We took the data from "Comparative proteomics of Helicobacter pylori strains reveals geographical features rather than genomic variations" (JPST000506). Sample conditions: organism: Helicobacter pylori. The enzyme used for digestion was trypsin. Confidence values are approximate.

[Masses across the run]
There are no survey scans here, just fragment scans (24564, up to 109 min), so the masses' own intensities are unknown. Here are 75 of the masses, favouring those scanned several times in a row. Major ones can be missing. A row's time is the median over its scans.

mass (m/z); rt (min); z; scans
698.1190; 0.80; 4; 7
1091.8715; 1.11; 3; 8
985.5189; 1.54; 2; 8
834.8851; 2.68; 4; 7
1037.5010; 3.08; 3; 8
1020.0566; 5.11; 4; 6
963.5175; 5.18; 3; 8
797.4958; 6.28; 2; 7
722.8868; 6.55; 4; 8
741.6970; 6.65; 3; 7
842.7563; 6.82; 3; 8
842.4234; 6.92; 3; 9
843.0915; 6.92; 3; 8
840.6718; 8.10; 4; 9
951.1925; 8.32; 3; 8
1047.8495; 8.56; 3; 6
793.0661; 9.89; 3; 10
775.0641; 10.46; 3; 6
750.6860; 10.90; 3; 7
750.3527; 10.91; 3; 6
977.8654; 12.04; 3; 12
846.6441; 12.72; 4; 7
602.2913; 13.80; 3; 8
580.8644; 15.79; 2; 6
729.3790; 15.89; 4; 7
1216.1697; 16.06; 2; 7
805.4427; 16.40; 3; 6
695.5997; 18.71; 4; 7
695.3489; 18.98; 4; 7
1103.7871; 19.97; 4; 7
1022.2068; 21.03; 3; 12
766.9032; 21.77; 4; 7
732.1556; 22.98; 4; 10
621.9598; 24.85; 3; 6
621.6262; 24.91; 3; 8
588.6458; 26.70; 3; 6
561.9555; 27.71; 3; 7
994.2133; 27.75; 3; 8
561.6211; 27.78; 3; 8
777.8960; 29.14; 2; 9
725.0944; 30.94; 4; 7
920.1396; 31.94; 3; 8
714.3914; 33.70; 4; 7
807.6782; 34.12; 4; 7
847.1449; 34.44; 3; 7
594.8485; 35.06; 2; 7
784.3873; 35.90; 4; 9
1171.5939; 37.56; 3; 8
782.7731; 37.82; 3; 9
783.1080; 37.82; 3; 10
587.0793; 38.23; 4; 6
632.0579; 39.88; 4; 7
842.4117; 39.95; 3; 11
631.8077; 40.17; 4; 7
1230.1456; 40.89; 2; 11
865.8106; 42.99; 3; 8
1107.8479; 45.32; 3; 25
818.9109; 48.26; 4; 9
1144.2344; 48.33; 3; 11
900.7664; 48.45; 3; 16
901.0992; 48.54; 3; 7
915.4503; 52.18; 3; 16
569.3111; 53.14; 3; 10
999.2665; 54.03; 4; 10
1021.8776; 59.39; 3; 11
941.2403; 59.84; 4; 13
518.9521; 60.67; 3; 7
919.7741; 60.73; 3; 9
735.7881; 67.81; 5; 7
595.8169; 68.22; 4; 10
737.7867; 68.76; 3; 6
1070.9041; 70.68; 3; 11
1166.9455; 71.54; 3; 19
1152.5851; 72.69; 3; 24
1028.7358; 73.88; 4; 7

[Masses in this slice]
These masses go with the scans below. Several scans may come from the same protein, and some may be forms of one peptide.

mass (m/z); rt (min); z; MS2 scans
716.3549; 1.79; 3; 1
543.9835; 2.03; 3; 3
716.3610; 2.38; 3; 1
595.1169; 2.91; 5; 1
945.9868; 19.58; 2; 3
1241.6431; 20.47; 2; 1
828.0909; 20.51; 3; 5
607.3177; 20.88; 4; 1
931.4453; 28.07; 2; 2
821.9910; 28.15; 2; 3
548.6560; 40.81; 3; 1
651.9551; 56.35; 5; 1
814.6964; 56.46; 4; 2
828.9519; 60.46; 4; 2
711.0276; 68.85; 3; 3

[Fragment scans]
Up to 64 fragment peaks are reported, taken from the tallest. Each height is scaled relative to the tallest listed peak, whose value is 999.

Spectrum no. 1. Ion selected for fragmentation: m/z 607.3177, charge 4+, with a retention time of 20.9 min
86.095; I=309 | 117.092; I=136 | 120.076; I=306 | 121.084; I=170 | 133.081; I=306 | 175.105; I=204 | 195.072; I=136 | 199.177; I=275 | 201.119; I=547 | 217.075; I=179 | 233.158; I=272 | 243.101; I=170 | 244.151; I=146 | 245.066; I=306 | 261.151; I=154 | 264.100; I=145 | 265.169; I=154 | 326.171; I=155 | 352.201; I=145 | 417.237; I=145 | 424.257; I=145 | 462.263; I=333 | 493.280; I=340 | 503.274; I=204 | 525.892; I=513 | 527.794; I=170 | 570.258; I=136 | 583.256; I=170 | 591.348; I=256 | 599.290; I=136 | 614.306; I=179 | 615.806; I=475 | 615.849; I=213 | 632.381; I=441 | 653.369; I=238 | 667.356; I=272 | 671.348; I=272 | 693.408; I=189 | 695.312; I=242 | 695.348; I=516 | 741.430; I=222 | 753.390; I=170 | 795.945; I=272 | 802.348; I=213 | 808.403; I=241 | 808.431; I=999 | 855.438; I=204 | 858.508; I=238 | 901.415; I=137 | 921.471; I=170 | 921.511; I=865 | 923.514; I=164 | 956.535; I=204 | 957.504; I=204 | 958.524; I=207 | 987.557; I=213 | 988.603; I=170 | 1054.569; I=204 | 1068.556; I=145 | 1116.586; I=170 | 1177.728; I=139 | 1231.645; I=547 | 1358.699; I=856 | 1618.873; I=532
Assignments: [(493.280, "y8++"), (1116.586, "y9+ +M"), (1358.699, "y11+ +QN"), (753.390, "y12++ +F"), (1618.873, "y13+ +L"), (695.348, "b6+"), (808.431, "b7+ +I"), (921.511, "b8+ +L"), (1068.556, "b9+ +F"), (855.438, "y7-NH3+"), (671.348, "y11-NH3++"), (352.201, "int. THL"), (86.095, "Imm-L/I")]
Assignment: DEVTHLILFQNMINALRNER (90%)
Source protein: Ribonucleoside-diphosphate reductase subunit beta (nrdB, P55983)

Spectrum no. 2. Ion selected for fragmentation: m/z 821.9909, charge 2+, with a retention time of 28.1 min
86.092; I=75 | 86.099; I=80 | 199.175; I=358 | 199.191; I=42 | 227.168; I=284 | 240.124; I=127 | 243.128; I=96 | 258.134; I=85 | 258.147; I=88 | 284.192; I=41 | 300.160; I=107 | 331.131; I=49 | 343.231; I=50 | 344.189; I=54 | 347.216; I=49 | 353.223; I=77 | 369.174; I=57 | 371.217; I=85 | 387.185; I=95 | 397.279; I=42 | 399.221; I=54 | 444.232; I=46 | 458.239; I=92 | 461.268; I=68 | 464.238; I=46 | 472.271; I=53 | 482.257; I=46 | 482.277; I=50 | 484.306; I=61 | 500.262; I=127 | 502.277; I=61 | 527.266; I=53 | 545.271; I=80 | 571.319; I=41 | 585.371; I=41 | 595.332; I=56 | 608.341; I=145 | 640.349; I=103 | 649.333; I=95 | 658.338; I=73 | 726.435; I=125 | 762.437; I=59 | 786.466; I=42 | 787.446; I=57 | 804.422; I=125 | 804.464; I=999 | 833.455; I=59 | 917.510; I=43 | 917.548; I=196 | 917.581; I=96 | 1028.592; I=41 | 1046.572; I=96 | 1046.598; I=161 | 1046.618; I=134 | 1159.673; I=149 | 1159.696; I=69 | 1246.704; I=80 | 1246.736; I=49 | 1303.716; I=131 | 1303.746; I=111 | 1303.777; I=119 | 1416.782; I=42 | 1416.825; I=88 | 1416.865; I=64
Assignments: [(461.268, "y4+"), (608.341, "y5+ +F"), (804.464, "y7+ +PV"), (917.548, "y8+ +I"), (1046.598, "y9+ +E"), (1159.673, "y10+ +L"), (1246.704, "y11+ +S"), (1303.716, "y12+ +G"), (1416.825, "y13+ +I"), (397.279, "b4+"), (484.306, "b5+ +S"), (726.435, "b7+ +LE"), (786.466, "y7-H2O+"), (787.446, "y7-NH3+"), (1028.592, "y9-H2O+"), (258.147, "int. IGS"), (387.185, "int. GSLE"), (458.239, "int. PVFN"), (545.271, "int. PVFNS"), (86.099, "Imm-L/I")]
Assignment: LIIGSLEIPVFNSIK (99%)
Source protein: Glyceraldehyde-3-phosphate dehydrogenase (gapA, P55971)

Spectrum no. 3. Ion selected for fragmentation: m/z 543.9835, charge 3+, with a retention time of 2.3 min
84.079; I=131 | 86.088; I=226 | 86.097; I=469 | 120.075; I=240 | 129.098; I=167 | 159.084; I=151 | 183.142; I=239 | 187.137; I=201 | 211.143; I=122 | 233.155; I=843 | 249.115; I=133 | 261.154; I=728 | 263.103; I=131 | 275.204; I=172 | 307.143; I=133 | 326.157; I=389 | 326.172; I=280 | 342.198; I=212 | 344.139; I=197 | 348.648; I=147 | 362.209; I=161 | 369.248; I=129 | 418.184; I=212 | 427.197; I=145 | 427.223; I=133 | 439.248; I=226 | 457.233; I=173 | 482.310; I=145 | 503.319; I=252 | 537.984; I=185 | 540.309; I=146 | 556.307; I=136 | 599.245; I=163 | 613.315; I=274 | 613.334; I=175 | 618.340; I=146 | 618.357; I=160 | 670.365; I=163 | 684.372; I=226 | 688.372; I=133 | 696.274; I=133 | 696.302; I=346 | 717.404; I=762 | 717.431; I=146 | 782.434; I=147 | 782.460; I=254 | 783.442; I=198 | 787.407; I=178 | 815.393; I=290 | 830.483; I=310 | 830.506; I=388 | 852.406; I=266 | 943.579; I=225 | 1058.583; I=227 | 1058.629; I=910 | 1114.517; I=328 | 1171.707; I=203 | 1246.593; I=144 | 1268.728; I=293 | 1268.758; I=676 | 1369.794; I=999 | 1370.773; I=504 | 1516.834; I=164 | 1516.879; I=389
Assignments: [(275.204, "y2+ +KK"), (503.319, "y4+ +EV"), (618.340, "y5+ +D"), (717.404, "y6+ +V"), (830.506, "y7+ +I"), (943.579, "y8+ +I"), (1058.629, "y9+ +D"), (1171.707, "y10+ +I"), (1268.758, "y11+ +P"), (1369.794, "y12+ +T"), (1516.879, "y13+ +F"), (362.209, "b3+ +IFT"), (782.434, "b7-H2O+"), (537.984, "p-H2O+++"), (326.172, "int. PID"), (457.233, "int. IVDE"), (86.097, "Imm-L/I")]
Assignment: IFTPIDIIVDEVKK (99%)
Source protein: a variant or close relative of DUF3971 domain-containing protein (F7218_05790, A0A7K1P0Y6)

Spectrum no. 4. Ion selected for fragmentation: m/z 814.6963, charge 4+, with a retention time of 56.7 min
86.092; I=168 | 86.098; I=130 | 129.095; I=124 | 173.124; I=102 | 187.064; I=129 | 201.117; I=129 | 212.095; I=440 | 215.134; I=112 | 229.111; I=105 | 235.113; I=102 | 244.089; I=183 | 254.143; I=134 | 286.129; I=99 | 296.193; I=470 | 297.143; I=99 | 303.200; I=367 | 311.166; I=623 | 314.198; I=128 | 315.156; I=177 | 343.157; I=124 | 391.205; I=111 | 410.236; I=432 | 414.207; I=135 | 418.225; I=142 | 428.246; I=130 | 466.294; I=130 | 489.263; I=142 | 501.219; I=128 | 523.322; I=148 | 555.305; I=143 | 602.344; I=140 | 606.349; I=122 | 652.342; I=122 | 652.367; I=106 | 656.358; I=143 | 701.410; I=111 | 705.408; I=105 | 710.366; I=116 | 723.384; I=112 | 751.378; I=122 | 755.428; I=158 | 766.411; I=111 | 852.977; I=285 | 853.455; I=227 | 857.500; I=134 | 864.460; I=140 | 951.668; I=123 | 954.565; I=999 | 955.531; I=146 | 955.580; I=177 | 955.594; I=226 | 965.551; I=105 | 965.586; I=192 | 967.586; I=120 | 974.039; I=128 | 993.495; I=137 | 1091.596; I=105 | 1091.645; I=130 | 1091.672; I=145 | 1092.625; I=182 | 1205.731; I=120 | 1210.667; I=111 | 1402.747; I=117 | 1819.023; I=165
Assignments: [(303.200, "y3+ +GVK"), (418.225, "y4+ +D"), (489.263, "y5+ +A"), (602.344, "y6+ +I"), (701.410, "y7+ +V"), (857.500, "y9+ +GV"), (954.565, "y10+ +P"), (1091.596, "y11+ +H"), (852.977, "y17++"), (974.039, "y19++ +EI"), (296.193, "b3-H2O+"), (173.124, "a2+"), (244.089, "int. GEG"), (311.166, "int. PNV"), (343.157, "int. GEGV"), (391.205, "int. HPGV"), (410.236, "int. PNVV"), (428.246, "int. NSLI"), (523.322, "int. PNVVI"), (86.098, "Imm-L/I")]
Assignment: VTIMPNVVIGEGVEIGENSLIHPGVVIADGVK (90%)
Source protein: a variant or close relative of UDP-3-O-acylglucosamine N-acyltransferase (lpxD, A0AB74KQY5)

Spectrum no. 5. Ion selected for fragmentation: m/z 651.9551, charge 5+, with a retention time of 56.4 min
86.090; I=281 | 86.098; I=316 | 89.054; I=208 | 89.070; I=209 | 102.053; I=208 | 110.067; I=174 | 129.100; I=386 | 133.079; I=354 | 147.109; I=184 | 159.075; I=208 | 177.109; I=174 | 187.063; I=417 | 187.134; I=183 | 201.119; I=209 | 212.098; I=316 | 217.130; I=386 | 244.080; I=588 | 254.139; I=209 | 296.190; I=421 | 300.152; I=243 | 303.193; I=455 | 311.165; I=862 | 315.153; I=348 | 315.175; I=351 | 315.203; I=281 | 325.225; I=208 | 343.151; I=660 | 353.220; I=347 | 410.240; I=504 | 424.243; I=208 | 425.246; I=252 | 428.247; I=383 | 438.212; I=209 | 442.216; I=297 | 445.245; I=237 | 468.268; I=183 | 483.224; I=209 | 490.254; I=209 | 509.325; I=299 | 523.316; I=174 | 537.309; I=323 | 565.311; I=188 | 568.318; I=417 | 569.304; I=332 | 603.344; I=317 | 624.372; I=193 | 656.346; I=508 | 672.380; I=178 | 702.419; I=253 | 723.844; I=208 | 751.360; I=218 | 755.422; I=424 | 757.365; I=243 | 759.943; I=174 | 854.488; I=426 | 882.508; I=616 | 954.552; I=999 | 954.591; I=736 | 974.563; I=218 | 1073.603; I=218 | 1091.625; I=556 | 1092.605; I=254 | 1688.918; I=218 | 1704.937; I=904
Assignments: [(954.552, "y10+"), (1091.625, "y11+ +H"), (759.943, "y15++"), (1704.937, "y17+ +GE"), (445.245, "b4+"), (656.346, "b6+ +PN"), (755.422, "b7+ +V"), (854.488, "b8+ +V"), (1073.603, "y11-H2O+"), (537.309, "y11-H2O++"), (353.220, "int. PGVV"), (410.240, "int. PNVV"), (442.216, "int. MPNV"), (86.098, "Imm-L/I")]
Assignment: VTIMPNVVIGEGVEIGENSLIHPGVVIADGVK (90%)
Source protein: a variant or close relative of UDP-3-O-acylglucosamine N-acyltransferase (lpxD, A0AB74KQY5)

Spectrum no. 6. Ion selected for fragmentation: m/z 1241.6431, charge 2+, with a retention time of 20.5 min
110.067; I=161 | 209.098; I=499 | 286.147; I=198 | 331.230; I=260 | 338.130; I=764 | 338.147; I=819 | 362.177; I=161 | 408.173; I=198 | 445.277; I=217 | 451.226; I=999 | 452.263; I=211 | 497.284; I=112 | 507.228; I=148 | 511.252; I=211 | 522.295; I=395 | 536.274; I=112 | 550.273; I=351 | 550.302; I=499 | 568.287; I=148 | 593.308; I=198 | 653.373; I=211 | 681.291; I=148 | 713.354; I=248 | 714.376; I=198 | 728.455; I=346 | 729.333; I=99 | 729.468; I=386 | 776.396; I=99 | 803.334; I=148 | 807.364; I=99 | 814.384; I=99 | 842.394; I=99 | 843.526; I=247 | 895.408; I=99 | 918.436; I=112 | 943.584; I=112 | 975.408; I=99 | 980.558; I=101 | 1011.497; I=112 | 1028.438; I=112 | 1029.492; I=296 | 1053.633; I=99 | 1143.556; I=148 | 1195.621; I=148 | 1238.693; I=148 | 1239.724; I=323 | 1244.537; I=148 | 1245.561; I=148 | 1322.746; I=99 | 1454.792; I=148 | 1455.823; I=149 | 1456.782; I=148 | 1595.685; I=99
Assignments: [(331.230, "y3+ +ALK"), (445.277, "y4+ +N"), (728.455, "y7+ +GIL"), (1238.693, "y12+"), (1454.792, "y14+ +DT"), (209.098, "b2+ +AH"), (338.147, "b3+ +E"), (451.226, "b4+ +L"), (550.302, "b5+ +V"), (713.354, "b6+ +Y"), (842.394, "b7+ +E"), (1244.537, "b10+ +WDT"), (1322.746, "y13-NH3+"), (522.295, "a5+")]
Assignment: AHELVYEWDTPAQVDGILNALK (80%); AHELVYEWDTPAKVDGILNALK (10%)
Source protein: Uncharacterized aminotransferase jhp_0673 (jhp_0673, Q9ZLA7), if the peptide is right

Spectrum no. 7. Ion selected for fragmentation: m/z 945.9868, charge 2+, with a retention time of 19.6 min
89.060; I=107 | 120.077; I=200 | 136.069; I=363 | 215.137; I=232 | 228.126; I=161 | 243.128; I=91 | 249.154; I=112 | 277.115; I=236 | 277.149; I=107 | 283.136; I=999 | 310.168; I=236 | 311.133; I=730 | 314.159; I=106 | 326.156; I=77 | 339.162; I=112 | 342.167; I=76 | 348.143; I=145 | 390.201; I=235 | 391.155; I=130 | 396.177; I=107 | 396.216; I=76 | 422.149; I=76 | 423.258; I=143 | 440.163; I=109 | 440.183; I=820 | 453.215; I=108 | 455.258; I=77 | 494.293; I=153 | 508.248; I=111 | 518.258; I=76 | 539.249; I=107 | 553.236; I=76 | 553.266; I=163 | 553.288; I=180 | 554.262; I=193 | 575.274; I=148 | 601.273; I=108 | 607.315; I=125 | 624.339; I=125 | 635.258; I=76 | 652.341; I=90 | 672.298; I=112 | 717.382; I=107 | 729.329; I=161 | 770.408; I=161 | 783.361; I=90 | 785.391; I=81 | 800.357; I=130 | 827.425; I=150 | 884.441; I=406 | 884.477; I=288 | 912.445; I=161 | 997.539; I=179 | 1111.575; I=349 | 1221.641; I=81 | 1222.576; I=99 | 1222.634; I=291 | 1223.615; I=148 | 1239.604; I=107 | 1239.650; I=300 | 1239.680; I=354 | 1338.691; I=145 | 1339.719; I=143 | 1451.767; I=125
Assignments: [(423.258, "y3+ +LYK"), (494.293, "y4+ +A"), (770.408, "y6+ +FE"), (827.425, "y7+ +G"), (884.441, "y8+ +G"), (997.539, "y9+ +L"), (1111.575, "y10+ +N"), (1239.650, "y11+ +Q"), (1338.691, "y12+ +V"), (1451.767, "y13+ +L"), (311.133, "b2+ +YF"), (440.183, "b3+ +E"), (553.266, "b4+ +L"), (652.341, "b5+ +V"), (1221.641, "y11-H2O+"), (1222.634, "y11-NH3+"), (717.382, "y13-H2O++"), (624.339, "a5+"), (390.201, "int. FEL"), (455.258, "int. LVQN")]
Assignment: YFELVQNLGGFEALYK (99%)
Source protein: a variant or close relative of Uncharacterized aminotransferase jhp_0673 (jhp_0673, Q9ZLA7)

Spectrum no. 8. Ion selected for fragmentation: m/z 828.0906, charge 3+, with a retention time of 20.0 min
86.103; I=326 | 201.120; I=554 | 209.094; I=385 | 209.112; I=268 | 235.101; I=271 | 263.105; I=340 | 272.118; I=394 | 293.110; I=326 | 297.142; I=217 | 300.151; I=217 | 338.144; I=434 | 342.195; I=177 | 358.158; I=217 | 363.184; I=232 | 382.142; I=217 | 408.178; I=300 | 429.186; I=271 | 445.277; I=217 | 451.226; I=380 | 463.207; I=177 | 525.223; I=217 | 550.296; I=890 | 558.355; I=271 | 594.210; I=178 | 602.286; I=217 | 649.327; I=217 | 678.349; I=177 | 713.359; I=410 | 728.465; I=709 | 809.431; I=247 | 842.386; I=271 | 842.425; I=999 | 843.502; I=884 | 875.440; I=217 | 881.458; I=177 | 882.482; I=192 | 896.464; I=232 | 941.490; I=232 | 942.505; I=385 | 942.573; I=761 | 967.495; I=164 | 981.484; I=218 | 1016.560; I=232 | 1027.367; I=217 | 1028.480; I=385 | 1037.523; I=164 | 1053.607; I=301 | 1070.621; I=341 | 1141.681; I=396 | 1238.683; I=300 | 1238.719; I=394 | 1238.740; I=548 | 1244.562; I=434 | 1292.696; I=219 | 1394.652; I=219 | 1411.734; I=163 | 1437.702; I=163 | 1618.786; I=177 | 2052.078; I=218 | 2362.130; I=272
Assignments: [(445.277, "y4+"), (558.355, "y5+ +L"), (728.465, "y7+ +GI"), (843.502, "y8+ +D"), (942.573, "y9+ +V"), (1070.621, "y10+ +Q"), (1238.719, "y12+ +PA"), (338.144, "b3+ +AHE"), (451.226, "b4+ +L"), (550.296, "b5+ +V"), (713.359, "b6+ +Y"), (1028.480, "b8+ +EW"), (1244.562, "b10+ +DT"), (1053.607, "y10-NH3+"), (1394.652, "b12-H2O+")]
Assignment: AHELVYEWDTPAQVDGILNALK (90%)
Source protein: Uncharacterized aminotransferase jhp_0673 (jhp_0673, Q9ZLA7)

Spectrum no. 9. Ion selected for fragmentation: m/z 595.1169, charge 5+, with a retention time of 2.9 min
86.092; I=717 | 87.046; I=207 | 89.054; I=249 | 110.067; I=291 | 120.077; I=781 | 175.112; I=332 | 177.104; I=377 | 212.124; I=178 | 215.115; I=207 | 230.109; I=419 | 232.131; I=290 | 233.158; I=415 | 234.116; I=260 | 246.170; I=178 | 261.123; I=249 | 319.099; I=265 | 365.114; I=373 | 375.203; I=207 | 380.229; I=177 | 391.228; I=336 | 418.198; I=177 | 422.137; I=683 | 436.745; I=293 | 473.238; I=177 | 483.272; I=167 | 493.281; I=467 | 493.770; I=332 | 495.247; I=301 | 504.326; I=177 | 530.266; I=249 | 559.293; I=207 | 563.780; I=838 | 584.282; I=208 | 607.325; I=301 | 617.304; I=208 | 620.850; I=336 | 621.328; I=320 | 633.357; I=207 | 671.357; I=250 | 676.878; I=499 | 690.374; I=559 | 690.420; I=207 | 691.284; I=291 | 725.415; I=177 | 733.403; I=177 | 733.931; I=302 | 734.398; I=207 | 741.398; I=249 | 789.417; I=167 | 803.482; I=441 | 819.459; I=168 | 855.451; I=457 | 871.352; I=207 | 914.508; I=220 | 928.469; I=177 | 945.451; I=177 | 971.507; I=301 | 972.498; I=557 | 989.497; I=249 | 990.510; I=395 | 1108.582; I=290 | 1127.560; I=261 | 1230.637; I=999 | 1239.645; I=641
Assignments: [(418.198, "y3+ +NER"), (493.770, "y8++"), (559.293, "y9++ +M"), (989.497, "b8+"), (495.247, "b8++"), (563.780, "b9++ +H"), (1239.645, "b10+ +L"), (676.878, "b11++ +I"), (733.403, "b12++ +L"), (741.398, "y6-NH3+"), (855.451, "y7-H2O+"), (914.508, "y15-H2O++"), (971.507, "b8-H2O+"), (233.158, "a2+"), (120.077, "Imm-F")]
Assignment: FIQRDEVTHLILFQNMIN(deam)ALRNER (25%); FIQRDEVTHLILFQNMINALRNER at M+1 (20%); FIQRDEVTHLILFQN(deam)MINALRNER (15%); FIQRDEVTHLILFQ(deam)NMINALRNER (5%); anything else (35%)
Source protein: Ribonucleoside-diphosphate reductase subunit beta (nrdB, P55983), if the peptide is right

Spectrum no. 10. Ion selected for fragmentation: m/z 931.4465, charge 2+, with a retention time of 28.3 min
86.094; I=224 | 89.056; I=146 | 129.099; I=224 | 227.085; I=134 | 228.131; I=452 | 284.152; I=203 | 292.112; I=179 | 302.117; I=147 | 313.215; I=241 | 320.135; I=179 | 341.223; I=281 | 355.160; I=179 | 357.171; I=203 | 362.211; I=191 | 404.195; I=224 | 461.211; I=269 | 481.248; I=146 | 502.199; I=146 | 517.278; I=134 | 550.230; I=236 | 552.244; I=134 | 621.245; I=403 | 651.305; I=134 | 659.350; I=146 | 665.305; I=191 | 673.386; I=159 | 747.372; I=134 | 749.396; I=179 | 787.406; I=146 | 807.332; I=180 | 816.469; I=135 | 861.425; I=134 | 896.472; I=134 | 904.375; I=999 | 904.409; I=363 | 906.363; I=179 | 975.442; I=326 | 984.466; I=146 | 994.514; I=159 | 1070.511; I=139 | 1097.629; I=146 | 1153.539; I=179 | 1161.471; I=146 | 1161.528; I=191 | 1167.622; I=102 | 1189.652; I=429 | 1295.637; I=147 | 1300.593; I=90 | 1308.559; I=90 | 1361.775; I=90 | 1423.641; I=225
Assignments: none made
Assignment: no confident match

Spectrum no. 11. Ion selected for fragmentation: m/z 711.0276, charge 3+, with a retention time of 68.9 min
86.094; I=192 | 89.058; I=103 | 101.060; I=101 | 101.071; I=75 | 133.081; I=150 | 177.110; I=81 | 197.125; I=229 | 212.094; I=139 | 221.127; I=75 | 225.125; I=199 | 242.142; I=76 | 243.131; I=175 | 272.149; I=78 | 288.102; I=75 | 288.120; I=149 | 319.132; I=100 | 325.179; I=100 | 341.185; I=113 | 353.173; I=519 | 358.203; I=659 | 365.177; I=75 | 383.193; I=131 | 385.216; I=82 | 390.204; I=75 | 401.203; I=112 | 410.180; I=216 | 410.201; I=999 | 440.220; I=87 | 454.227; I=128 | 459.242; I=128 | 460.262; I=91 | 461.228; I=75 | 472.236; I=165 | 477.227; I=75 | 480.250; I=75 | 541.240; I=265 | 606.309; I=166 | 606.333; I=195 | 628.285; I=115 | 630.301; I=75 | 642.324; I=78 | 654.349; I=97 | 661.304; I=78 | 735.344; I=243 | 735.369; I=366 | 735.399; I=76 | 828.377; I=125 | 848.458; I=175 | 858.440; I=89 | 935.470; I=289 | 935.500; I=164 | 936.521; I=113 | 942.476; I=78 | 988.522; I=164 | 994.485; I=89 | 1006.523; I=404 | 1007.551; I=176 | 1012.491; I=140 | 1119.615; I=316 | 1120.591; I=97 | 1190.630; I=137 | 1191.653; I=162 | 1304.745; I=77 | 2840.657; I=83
Assignments: [(358.203, "y3+ +PNK"), (606.333, "y5+ +FT"), (735.369, "y6+ +E"), (848.458, "y7+ +L"), (935.470, "y8+ +S"), (1006.523, "y9+ +A"), (1119.615, "y10+ +I"), (1190.630, "y11+ +A"), (225.125, "b2+ +(pyro)-QI"), (410.201, "b4+ +QG"), (541.240, "b5+ +M"), (628.285, "b6+ +S"), (1012.491, "b10+"), (341.185, "y3-NH3+"), (221.127, "y4-H2O++"), (459.242, "y8-H2O++"), (988.522, "y9-H2O+"), (994.485, "b10-H2O+"), (197.125, "a2+"), (288.120, "int. SAE"), (390.204, "int. LEF"), (401.203, "int. SAEL"), (86.094, "Imm-L/I"), (101.071, "Imm-Q")]
Assignment: (pyro)-QIQGMSAELAIASLEFTPNK (99%)
Source protein: a variant or close relative of Large ribosomal subunit protein uL22 (rplV, P56047)

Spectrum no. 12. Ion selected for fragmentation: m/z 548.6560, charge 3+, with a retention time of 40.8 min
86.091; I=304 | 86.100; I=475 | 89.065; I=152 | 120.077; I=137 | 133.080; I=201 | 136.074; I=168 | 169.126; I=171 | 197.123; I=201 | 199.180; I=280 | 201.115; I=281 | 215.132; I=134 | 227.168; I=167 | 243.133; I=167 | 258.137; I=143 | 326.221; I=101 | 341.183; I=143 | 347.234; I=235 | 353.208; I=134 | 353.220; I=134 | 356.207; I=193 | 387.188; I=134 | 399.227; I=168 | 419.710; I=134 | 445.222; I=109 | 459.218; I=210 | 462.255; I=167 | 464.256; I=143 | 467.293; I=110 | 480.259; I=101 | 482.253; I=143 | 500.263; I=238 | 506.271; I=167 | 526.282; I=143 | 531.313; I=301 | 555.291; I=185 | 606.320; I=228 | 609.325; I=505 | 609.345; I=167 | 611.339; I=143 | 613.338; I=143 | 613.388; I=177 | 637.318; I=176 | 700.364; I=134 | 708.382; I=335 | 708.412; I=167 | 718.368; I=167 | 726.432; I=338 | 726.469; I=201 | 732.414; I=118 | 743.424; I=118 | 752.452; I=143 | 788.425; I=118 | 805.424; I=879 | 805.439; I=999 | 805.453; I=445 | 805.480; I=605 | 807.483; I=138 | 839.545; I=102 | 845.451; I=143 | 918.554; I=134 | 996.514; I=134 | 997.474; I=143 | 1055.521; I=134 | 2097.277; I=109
Relative to scan 2, this peptide measures about 0.98 Da heavier. Shared peaks include that scan's b7+. Shifted by that mass: scan 2's y4+ to 462.255, y5+ to 609.325, y7+ to 805.439.
Assignments: [(347.234, "y3+ +SIK"), (462.255, "y4+ +N(deam)"), (609.325, "y5+ +F"), (708.382, "y6+ +V"), (805.439, "y7+ +P"), (726.432, "b7+"), (445.222, "y4-NH3+"), (788.425, "y7-NH3+"), (918.554, "b9-H2O+"), (199.180, "a2+"), (387.188, "int. GSLE"), (459.218, "int. PVFN(deam)")]
Assignment: LIIGSLEIPVFN(deam)SIK (80%); anything else (20%)
Source protein: Glyceraldehyde-3-phosphate dehydrogenase (gapA, P55971), if the peptide is right

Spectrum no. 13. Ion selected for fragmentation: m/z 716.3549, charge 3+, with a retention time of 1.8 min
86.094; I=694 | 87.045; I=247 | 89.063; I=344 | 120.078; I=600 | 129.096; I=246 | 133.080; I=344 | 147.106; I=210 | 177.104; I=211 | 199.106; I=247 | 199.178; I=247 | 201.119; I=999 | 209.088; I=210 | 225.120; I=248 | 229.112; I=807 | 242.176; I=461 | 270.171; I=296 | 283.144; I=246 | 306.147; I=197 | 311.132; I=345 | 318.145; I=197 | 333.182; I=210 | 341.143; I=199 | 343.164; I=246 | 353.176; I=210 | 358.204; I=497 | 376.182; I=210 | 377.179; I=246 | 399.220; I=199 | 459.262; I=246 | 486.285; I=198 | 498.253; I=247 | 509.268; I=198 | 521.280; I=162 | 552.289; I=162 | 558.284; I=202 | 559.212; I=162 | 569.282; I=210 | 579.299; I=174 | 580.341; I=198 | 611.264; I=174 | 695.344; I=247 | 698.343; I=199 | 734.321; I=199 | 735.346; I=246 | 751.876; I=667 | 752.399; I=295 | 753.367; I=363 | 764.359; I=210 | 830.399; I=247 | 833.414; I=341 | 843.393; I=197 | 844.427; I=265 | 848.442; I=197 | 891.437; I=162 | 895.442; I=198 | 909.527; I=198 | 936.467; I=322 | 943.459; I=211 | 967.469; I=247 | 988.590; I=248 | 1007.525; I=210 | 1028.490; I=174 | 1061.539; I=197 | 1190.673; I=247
Against scan 11, this peptide measures about 15.98 Da heavier. The peaks in common include that scan's b2+, y3+ and y7+.
Assignments: [(358.204, "y3+ +PNK"), (735.346, "y6+ +EFT"), (848.442, "y7+ +L"), (752.399, "y14++"), (225.120, "b2+ +(pyro)-QI"), (353.176, "b3+ +Q"), (86.094, "Imm-L/I"), (120.078, "Imm-F")]
Assignment: (pyro)-QIQGM(ox)SAELAIASLEFTPNK (90%)
Source protein: a variant or close relative of Large ribosomal subunit protein uL22 (rplV, P56047)

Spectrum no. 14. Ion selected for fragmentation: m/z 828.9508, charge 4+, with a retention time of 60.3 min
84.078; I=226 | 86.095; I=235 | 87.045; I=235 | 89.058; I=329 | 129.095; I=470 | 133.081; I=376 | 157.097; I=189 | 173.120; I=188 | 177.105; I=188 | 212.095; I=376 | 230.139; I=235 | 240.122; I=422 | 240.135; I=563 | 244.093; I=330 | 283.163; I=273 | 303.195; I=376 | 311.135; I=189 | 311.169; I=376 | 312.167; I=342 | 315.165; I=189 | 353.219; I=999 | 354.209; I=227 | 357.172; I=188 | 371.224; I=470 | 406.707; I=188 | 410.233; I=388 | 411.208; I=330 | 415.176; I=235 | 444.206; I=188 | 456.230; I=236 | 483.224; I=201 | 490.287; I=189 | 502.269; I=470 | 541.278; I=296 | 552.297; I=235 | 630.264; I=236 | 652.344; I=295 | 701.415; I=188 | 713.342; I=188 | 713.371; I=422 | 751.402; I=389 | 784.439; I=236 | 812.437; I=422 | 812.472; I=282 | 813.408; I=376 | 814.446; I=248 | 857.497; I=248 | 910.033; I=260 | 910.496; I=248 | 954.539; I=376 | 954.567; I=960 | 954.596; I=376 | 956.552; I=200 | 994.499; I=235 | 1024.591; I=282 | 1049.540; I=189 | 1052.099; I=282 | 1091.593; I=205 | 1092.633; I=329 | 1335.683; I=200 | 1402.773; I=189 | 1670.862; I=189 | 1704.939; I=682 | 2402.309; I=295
Assignments: [(701.415, "y7+"), (857.497, "y9+ +GV"), (954.567, "y10+ +P"), (1704.939, "y17+"), (2402.309, "y24+"), (157.097, "b1+ +(cam)-V"), (371.224, "b3+ +TI"), (502.269, "b4+ +M"), (713.371, "b6+ +PN"), (812.437, "b7+ +V"), (1024.591, "b9+ +VI"), (240.135, "b2-H2O+"), (353.219, "b3-H2O+"), (784.439, "a7+"), (244.093, "int. GEG"), (315.165, "int. NSL"), (456.230, "int. IMPN"), (86.095, "Imm-L/I")]
Assignment: (cam)-VTIMPNVVIGEGVEIGENSLIHPGVVIADGVK (40%); anything else (60%)
Source protein: a variant or close relative of UDP-3-O-acylglucosamine N-acyltransferase (lpxD, A0AB74KQY5), if the peptide is right

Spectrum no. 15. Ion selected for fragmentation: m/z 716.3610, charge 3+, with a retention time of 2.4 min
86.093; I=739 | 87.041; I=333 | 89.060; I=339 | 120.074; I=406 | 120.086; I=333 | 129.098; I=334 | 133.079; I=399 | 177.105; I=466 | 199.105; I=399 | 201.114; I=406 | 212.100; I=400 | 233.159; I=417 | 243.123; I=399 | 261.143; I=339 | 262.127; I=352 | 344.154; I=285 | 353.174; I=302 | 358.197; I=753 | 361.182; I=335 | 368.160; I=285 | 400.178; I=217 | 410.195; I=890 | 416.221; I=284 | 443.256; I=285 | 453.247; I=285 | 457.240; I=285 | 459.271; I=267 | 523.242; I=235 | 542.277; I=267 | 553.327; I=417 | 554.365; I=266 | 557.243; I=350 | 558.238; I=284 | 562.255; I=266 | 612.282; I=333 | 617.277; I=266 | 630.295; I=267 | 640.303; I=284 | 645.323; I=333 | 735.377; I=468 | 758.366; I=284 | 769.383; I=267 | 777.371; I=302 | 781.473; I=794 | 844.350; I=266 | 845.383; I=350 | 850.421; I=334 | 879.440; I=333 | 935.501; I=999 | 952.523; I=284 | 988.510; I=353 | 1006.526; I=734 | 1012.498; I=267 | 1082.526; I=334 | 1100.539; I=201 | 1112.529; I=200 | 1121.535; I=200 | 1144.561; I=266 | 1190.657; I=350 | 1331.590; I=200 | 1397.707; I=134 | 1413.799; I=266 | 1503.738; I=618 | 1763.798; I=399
Compared with scan 11, this peptide measures about 16.00 Da heavier. Shared peaks include that scan's y6+, y9+ and y11+. Shifted by that mass: scan 11's b5+ to 557.243.
Assignments: [(735.377, "y6+"), (935.501, "y8+ +SL"), (1006.526, "y9+ +A"), (1190.657, "y11+ +AI"), (557.243, "b5+"), (844.350, "b8+ +SAE"), (416.221, "y7-NH3++"), (988.510, "y9-H2O+")]
Assignment: (pyro)-QIQGM(ox)SAELAIASLEFTPNK (90%)
Source protein: a variant or close relative of Large ribosomal subunit protein uL22 (rplV, P56047)

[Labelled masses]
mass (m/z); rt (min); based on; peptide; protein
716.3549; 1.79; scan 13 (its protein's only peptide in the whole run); (pyro)-QIQGM(ox)SAELAIASLEFTPNK; a variant or close relative of rplV (rests on one peptide)
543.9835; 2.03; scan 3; IFTPIDIIVDEVKK; a variant or close relative of DUF3971 domain-containing protein (A0A7K1P0Y6)
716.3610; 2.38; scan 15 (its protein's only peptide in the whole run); (pyro)-QIQGM(ox)SAELAIASLEFTPNK; a variant or close relative of rplV (rests on one peptide)
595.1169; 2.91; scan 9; FIQRDEVTHLILFQNMIN(deam)ALRNER (only a guess); nrdB, if the peptide is right
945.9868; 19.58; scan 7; YFELVQNLGGFEALYK; a variant or close relative of jhp_0673
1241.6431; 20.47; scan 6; AHELVYEWDTPAQVDGILNALK (uncertain); jhp_0673, if the peptide is right
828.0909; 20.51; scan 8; AHELVYEWDTPAQVDGILNALK; jhp_0673
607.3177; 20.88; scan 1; DEVTHLILFQNMINALRNER; nrdB
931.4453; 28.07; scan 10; not assigned; -
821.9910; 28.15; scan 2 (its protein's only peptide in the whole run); LIIGSLEIPVFNSIK; gapA (rests on one peptide)
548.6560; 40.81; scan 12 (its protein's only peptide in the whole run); LIIGSLEIPVFN(deam)SIK (uncertain); gapA, if the peptide is right (rests on one peptide)
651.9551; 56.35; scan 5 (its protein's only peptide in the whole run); VTIMPNVVIGEGVEIGENSLIHPGVVIADGVK; a variant or close relative of lpxD (rests on one peptide)
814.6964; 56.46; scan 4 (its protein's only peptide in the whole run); VTIMPNVVIGEGVEIGENSLIHPGVVIADGVK; a variant or close relative of lpxD (rests on one peptide)
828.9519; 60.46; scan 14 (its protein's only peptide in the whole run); (cam)-VTIMPNVVIGEGVEIGENSLIHPGVVIADGVK (only a guess); a variant or close relative of lpxD, if the peptide is right (rests on one peptide)
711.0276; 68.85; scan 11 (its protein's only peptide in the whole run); (pyro)-QIQGMSAELAIASLEFTPNK; a variant or close relative of rplV (rests on one peptide)

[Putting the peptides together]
- Scans 7 and 8: 2 peptides of Uncharacterized aminotransferase jhp_0673 (jhp_0673, Q9ZLA7) or of its close relatives. Scan 6 may belong here too.